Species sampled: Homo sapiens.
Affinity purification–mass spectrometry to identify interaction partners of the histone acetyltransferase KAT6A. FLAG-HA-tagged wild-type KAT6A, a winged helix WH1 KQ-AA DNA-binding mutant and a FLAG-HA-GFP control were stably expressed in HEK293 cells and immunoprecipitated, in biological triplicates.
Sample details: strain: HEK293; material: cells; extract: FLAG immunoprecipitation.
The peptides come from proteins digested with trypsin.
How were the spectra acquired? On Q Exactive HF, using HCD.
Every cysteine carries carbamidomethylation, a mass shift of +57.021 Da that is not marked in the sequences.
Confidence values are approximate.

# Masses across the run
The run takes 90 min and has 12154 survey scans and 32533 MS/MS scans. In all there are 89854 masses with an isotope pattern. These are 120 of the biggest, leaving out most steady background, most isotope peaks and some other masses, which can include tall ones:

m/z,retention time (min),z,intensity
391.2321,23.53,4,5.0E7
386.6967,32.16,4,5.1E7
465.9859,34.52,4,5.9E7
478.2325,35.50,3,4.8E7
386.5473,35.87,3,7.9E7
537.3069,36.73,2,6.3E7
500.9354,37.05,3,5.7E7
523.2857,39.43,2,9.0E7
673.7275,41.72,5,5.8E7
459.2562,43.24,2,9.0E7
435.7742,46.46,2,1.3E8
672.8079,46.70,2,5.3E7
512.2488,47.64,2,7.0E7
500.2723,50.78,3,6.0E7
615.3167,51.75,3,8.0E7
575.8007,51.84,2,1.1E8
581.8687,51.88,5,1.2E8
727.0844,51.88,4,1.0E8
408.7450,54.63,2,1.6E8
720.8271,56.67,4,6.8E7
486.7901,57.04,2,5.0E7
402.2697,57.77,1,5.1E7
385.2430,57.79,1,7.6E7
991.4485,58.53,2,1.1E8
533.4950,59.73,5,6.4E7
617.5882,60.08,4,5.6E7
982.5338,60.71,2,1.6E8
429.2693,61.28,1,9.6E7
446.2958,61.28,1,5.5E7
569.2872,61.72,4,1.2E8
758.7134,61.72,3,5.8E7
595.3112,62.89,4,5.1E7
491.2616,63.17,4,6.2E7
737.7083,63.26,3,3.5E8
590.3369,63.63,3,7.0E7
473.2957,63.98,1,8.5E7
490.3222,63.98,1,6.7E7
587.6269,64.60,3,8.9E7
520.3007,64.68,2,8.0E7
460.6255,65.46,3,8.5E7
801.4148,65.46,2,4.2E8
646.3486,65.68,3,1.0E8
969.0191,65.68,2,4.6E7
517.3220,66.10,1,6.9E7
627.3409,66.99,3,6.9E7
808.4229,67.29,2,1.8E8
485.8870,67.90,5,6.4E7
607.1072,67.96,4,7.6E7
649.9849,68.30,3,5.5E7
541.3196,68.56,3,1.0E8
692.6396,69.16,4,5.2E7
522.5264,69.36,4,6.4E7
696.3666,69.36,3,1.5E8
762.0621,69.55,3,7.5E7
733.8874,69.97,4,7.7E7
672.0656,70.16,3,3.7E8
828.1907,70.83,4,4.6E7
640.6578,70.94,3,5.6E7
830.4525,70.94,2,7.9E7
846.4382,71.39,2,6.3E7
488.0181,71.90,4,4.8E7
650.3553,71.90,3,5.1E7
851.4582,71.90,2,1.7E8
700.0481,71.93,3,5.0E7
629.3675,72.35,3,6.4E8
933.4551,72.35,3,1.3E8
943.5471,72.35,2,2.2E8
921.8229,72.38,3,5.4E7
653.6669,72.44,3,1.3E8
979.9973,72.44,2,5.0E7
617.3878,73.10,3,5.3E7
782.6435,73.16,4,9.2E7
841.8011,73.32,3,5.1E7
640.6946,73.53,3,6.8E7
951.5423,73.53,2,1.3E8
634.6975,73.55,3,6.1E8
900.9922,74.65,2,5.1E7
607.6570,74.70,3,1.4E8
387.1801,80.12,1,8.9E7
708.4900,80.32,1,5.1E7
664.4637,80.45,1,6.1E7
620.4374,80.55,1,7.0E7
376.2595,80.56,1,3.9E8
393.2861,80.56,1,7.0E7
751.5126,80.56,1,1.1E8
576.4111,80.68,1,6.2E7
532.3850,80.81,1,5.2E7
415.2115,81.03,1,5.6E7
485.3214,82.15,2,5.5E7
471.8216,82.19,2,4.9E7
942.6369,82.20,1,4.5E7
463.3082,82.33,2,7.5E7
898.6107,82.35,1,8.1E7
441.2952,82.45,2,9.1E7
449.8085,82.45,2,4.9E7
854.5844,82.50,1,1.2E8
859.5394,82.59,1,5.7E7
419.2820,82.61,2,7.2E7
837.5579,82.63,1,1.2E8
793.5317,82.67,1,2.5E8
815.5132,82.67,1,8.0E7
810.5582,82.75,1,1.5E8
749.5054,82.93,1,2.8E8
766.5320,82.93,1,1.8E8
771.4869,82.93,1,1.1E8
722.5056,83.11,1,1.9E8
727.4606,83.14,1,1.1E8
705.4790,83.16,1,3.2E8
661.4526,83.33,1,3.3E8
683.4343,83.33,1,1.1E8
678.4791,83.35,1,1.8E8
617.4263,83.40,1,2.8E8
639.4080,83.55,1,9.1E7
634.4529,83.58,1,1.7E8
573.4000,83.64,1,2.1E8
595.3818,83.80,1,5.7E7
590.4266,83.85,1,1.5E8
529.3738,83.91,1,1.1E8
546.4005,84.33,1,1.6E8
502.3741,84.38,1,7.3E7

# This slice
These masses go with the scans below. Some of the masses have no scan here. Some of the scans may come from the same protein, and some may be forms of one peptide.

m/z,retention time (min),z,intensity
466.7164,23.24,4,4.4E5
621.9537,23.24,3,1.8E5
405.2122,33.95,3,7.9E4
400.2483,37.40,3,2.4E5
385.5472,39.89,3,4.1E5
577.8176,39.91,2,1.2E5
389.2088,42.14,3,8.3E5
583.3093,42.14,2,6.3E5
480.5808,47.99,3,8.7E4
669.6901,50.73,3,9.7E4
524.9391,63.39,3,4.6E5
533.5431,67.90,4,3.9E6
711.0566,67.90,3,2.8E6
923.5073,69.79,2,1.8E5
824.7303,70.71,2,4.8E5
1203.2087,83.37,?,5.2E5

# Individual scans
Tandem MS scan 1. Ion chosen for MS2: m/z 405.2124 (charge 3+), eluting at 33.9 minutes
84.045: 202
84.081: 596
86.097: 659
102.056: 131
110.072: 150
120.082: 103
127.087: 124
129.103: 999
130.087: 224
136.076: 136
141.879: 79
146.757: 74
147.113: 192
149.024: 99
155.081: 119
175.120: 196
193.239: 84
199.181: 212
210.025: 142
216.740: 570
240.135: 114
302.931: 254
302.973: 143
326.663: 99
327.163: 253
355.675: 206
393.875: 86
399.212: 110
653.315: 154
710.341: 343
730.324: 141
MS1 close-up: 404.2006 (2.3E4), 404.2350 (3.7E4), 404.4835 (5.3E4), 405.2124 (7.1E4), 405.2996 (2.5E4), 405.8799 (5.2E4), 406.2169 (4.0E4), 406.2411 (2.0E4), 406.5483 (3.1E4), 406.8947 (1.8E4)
Leading candidate: KFDLGSYDIR
Estimated confidence: 0.90
From: Endoplasmic reticulum aminopeptidase 2 (ERAP2, Q6P179)
Explained peaks:
175.120 y1
653.315 y5
327.163 y5^2
710.341 y6
355.675 y6^2
399.212 p-H2O^3
84.081 imm(K-NH3)
86.097 imm(L/I)
120.082 imm(F)
136.076 imm(Y)

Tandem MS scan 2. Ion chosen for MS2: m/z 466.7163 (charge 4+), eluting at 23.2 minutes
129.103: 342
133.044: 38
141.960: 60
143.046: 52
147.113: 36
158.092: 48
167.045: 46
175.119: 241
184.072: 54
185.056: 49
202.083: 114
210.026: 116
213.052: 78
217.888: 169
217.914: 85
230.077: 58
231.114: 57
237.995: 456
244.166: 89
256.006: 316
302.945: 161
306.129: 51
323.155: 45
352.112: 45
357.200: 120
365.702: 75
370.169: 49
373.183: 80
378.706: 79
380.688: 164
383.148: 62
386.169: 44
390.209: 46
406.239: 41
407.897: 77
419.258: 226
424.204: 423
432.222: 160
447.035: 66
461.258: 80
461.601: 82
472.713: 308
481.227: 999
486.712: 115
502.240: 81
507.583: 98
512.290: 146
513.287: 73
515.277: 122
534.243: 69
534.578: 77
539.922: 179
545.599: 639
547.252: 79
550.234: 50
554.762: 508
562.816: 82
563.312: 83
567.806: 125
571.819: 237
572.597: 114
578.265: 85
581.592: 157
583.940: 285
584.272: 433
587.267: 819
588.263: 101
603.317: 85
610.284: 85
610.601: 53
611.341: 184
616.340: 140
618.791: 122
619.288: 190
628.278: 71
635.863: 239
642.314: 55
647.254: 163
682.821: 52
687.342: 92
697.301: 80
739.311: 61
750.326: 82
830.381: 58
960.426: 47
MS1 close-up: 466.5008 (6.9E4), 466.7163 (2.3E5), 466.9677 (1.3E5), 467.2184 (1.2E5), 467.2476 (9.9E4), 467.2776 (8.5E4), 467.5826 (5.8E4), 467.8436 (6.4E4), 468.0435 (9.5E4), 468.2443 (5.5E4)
Leading candidate: NDNRQQFNSGRDQER
Estimated confidence: 0.99
From: SR-related and CTD-associated factor 4 (SCAF4, O95104)
Explained peaks:
175.119 y1
432.222 y3
547.252 y4
380.688 y6^2
424.204 y7^2
481.227 y8^2
554.762 y9^2
618.791 y10^2
682.821 y11^2
507.583 y12^3
545.599 y13^3
583.940 y14^3
230.077 b2
628.278 b5
158.092 y1-NH3
830.381 y7-NH3
472.713 y8-NH3^2
213.052 b2-NH3
306.129 b5-NH3^2
739.311 b6-NH3
202.083 a2
584.272 y14^3+i
Probable co-eluting peptide: RSECNMCNTPK (3+), giving y1 147.113, y2 244.166, b3 373.183, y5 619.288, b5 647.254, y6 750.326

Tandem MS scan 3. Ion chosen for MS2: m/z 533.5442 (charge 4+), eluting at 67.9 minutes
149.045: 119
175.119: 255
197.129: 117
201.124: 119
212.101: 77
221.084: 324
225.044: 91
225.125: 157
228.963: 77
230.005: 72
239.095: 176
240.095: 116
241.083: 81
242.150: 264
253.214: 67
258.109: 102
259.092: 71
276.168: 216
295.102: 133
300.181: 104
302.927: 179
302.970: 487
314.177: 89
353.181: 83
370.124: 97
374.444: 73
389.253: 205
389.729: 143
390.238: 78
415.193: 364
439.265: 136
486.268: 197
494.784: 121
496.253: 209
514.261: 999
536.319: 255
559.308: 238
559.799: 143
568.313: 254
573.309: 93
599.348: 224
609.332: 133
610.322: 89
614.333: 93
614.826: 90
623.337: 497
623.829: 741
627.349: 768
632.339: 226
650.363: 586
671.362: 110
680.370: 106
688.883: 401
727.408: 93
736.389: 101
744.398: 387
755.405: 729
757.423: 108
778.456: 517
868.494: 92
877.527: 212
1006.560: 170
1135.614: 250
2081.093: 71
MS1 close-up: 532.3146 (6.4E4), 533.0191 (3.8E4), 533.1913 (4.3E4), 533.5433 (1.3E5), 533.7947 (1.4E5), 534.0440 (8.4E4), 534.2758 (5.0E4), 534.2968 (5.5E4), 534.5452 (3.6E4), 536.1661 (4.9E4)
Leading candidate: EREVLQLQEEVKNFITR
Estimated confidence: 0.99
From: Small ribosomal subunit protein mS26 (MRPS26, Q9BYN8)
Explained peaks:
175.119 y1
276.168 y2
389.253 y3
536.319 y4
650.363 y5
778.456 y6
389.729 y6^2
877.527 y7
439.265 y7^2
1006.560 y8
1135.614 y9
568.313 y9^2
632.339 y10^2
688.883 y11^2
415.193 b3
514.261 b4
627.349 b5
314.177 b5^2
755.405 b6
868.494 b7
494.784 y8-H2O^2
559.308 y9-H2O^2
559.799 y9-NH3^2
623.337 y10-H2O^2
623.829 y10-NH3^2
680.370 y11-NH3^2
744.398 y12-NH3^2
496.253 b4-H2O
609.332 b5-H2O
610.322 b5-NH3
486.268 a4
599.348 a5
727.408 a6
241.083 internal EE-H2O
242.150 internal LQ
258.109 internal QE
259.092 internal EE

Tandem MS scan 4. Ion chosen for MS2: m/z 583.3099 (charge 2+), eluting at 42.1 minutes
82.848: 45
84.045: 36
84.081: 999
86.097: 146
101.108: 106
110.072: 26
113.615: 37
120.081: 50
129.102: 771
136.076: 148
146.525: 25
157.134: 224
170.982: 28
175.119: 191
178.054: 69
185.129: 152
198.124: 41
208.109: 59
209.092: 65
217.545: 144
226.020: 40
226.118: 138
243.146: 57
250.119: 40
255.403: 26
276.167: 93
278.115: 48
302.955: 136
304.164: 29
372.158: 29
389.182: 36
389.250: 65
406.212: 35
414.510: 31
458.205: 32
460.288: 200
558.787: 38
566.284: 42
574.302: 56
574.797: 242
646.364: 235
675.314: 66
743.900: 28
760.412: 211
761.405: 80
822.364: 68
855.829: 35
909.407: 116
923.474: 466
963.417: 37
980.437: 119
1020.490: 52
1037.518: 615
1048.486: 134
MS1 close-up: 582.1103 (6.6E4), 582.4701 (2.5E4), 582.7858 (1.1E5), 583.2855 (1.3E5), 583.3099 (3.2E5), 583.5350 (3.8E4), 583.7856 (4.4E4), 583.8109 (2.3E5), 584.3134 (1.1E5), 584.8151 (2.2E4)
Leading candidate: KNYNWAITR
Estimated confidence: 0.99
From: Small ribosomal subunit protein mS26 (MRPS26, Q9BYN8)
Explained peaks:
175.119 y1
276.167 y2
389.250 y3
460.288 y4
646.364 y5
760.412 y6
923.474 y7
1037.518 y8
243.146 b2
406.212 b3
389.182 b6^2
1020.490 y8-NH3
226.118 b2-NH3
101.108 a1
574.302 p-H2O^2
574.797 p-NH3^2
157.134 internal AI-CO
185.129 internal AI
250.119 internal NY-CO
278.115 internal NY
84.081 imm(K-NH3)
86.097 imm(L/I)
136.076 imm(Y)

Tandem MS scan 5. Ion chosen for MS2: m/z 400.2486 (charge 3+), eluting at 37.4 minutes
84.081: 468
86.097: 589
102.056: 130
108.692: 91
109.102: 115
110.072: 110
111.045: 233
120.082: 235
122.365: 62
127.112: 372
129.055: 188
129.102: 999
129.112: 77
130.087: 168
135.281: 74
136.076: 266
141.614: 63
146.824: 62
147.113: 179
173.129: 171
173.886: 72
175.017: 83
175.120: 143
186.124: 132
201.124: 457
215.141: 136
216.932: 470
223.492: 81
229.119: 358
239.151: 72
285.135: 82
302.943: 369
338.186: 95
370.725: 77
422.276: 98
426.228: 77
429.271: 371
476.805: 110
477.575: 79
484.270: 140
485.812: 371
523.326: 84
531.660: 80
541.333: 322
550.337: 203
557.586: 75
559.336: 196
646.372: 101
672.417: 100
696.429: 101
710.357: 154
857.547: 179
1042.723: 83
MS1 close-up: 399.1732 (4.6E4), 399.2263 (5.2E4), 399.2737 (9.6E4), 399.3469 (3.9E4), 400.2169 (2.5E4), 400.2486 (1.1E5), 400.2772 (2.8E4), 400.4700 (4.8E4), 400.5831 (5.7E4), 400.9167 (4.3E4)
Leading candidate: VELGKIHFKK
Estimated confidence: 0.99
From: Histone-lysine N-methyltransferase SETD2 (SETD2, Q9BYW2)
Explained peaks:
147.113 y1
422.276 y3
559.336 y4
672.417 y5
857.547 y7
429.271 y7^2
485.812 y8^2
550.337 y9^2
229.119 b2
129.102 y1-H2O
130.087 y1-NH3
541.333 y9-H2O^2
201.124 a2
84.081 imm(K-NH3)
86.097 imm(L/I)
102.056 imm(E)
110.072 imm(H)
120.082 imm(F)

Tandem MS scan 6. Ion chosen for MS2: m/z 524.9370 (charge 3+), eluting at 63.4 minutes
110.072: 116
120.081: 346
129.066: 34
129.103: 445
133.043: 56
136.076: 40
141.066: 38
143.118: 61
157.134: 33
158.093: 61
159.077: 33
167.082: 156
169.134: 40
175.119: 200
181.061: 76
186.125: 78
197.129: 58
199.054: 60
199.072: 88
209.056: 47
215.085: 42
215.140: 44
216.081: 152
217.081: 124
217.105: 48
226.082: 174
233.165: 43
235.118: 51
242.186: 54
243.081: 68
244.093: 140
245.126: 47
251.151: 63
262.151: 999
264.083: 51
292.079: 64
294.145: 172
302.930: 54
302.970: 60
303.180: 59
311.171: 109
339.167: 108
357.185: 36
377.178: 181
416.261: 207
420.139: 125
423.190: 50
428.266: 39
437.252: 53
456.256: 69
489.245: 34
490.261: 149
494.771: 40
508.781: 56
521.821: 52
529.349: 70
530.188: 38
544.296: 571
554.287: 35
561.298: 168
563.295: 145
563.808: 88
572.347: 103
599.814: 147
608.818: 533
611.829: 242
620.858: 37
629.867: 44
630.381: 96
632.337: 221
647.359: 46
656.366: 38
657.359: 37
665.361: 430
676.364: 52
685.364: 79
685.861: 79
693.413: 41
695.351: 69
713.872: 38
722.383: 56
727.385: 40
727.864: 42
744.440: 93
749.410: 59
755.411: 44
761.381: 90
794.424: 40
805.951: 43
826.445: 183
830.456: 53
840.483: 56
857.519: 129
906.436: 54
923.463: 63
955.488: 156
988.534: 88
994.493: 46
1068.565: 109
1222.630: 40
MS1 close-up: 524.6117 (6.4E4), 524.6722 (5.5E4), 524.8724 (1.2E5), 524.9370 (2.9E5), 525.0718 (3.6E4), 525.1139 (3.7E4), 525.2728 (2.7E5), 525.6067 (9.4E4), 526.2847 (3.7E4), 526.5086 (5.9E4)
Leading candidate: ENLEARVEAALDSR
Estimated confidence: 0.99
From: Small ribosomal subunit protein mS26 (MRPS26, Q9BYN8)
Explained peaks:
175.119 y1
262.151 y2
377.178 y3
490.261 y4
561.298 y5
632.337 y6
761.381 y7
508.781 y9^2
544.296 y10^2
608.818 y11^2
665.361 y12^2
722.383 y13^2
244.093 b2
357.185 b6^2
158.093 y1-NH3
245.126 y2-NH3
599.814 y11-H2O^2
713.872 y13-NH3^2
226.082 b2-H2O
339.167 b3-H2O
695.351 b6-H2O
794.424 b7-H2O
923.463 b8-H2O
994.493 b9-H2O
456.256 internal EARV

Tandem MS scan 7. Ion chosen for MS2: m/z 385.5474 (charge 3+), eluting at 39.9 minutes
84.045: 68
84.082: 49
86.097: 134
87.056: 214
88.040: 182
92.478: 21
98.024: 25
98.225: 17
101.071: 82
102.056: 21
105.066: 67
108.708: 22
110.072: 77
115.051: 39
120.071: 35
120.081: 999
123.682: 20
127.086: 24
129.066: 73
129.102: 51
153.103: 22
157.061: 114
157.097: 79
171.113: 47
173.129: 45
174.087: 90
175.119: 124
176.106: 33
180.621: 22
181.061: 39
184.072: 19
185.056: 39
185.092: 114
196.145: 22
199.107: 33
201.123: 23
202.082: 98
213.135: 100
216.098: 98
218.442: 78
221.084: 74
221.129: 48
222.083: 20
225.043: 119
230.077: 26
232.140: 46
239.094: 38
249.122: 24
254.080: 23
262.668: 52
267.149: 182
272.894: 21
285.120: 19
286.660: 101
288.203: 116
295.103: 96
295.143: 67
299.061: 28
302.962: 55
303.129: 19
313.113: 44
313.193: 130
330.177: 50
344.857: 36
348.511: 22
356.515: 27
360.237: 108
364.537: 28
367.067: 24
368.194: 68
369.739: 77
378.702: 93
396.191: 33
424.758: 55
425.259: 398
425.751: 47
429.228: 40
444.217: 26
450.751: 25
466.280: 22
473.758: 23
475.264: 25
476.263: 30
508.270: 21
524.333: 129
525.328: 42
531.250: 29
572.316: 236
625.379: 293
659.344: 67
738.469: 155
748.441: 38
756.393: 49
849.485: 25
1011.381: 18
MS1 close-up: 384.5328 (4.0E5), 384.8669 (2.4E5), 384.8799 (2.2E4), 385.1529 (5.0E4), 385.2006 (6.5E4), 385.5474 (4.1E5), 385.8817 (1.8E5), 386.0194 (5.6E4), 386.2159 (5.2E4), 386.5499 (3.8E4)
Leading candidate: NSSQLTVHLR
Estimated confidence: 0.99
From: Zinc finger protein 64 (ZFP64, Q9NTW7)
Explained peaks:
175.119 y1
288.203 y2
425.259 y3
213.135 y3^2
524.333 y4
262.668 y4^2
625.379 y5
313.193 y5^2
738.469 y6
369.739 y6^2
202.082 b2
849.485 y7-NH3
424.758 y7-H2O^2
184.072 b2-H2O
185.056 b2-NH3
87.056 a1
174.087 a2
285.120 internal SSQ-H2O
303.129 internal SSQ
84.045 imm(Q-NH3)
86.097 imm(L/I)
101.071 imm(Q)
110.072 imm(H)
Probable co-eluting peptide: FFTPSPDGRK (3+), giving b2 295.143, y3 360.237, b3 396.191, y4 475.264, y5 572.316, y6 659.344

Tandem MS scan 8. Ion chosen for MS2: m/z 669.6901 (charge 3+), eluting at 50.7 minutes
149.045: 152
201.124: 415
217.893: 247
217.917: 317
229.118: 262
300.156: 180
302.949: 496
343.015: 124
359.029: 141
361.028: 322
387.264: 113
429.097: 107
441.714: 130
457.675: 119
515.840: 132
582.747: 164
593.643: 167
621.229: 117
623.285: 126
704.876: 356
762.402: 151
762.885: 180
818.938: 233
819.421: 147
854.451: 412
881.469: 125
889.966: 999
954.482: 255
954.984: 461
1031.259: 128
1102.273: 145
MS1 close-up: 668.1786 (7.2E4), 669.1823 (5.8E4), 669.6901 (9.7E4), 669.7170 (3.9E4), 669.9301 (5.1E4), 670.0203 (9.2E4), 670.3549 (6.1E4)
Leading candidate: VEAALDSRKNYNWAITR
Estimated confidence: 0.90
From: Small ribosomal subunit protein mS26 (MRPS26, Q9BYN8)
Explained peaks:
704.876 y11^2
762.402 y12^2
818.938 y13^2
854.451 y14^2
889.966 y15^2
954.482 y16^2
229.118 b2
300.156 b3
881.469 y15-NH3^2
201.124 a2
954.984 y16^2+i

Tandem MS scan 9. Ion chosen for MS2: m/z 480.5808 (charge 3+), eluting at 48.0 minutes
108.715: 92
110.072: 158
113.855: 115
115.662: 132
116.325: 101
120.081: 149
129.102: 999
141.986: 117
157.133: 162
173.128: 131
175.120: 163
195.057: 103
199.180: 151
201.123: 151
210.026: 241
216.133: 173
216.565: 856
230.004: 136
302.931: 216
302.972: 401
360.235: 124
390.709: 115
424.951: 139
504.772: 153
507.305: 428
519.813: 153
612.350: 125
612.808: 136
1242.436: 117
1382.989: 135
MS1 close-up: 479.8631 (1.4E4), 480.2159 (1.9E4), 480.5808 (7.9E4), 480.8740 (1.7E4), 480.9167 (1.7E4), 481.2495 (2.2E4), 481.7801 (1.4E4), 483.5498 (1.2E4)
Leading candidate: SKTDLDCIFGKR
Estimated confidence: 0.99
From: PIN2/TERF1-interacting telomerase inhibitor 1 (PINX1, Q96BK5)
Explained peaks:
175.120 y1
360.235 y3
507.305 y4
390.709 y6^2
504.772 y8^2
612.808 y10^2
216.133 b2
120.081 imm(F)

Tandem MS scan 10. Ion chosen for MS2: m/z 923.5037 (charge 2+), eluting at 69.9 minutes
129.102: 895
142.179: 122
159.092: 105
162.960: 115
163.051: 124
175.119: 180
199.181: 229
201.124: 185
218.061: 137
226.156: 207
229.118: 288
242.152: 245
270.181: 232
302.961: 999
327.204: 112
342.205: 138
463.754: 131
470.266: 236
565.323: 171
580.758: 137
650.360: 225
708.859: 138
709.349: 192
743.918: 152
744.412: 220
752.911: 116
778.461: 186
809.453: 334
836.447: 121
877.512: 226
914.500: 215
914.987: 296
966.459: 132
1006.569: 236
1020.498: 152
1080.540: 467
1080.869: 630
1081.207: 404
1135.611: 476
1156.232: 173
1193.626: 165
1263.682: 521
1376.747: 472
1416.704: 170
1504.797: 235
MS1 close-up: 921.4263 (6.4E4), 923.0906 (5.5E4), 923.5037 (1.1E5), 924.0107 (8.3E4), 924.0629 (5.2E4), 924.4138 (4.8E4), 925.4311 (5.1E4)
Relative to scan 3, this peptide measures about 285.15 Da lighter. Recurring here: scan 3's y1, y5, y6, y7, y8 and y9.
Leading candidate: EVLQLQEEVKNFITR
Estimated confidence: 0.99
From: Small ribosomal subunit protein mS26 (MRPS26, Q9BYN8)
Explained peaks:
175.119 y1
650.360 y5
778.461 y6
877.512 y7
1006.569 y8
1135.611 y9
1263.682 y10
1376.747 y11
1504.797 y12
752.911 y12^2
809.453 y13^2
229.118 b2
342.205 b3
470.266 b4
836.447 b14^2
743.918 y12-H2O^2
565.323 b5-H2O
201.124 a2
914.500 p-H2O^2
914.987 p-NH3^2
242.152 internal LQ

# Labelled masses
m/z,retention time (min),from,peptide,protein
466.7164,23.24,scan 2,NDNRQQFNSGRDQER,SCAF4
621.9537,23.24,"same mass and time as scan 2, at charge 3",NDNRQQFNSGRDQER,SCAF4
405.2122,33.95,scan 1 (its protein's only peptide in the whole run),KFDLGSYDIR,ERAP2 (rests on one peptide)
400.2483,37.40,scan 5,VELGKIHFKK,SETD2
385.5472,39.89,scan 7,NSSQLTVHLR,ZFP64
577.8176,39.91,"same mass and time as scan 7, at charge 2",NSSQLTVHLR,ZFP64
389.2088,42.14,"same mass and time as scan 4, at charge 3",KNYNWAITR,MRPS26
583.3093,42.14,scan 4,KNYNWAITR,MRPS26
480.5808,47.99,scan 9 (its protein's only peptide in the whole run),SKTDLDCIFGKR,PINX1 (rests on one peptide)
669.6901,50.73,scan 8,VEAALDSRKNYNWAITR,MRPS26
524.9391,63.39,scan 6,ENLEARVEAALDSR,MRPS26
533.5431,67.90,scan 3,EREVLQLQEEVKNFITR,MRPS26
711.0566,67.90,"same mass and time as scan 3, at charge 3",EREVLQLQEEVKNFITR,MRPS26
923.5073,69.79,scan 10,EVLQLQEEVKNFITR,MRPS26
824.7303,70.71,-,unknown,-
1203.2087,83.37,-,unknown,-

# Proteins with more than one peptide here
- Scans 3, 4, 6, 8 and 10: 5 peptides of Small ribosomal subunit protein mS26 (MRPS26, Q9BYN8). These scans cover residues 154-193 of its 205 residues.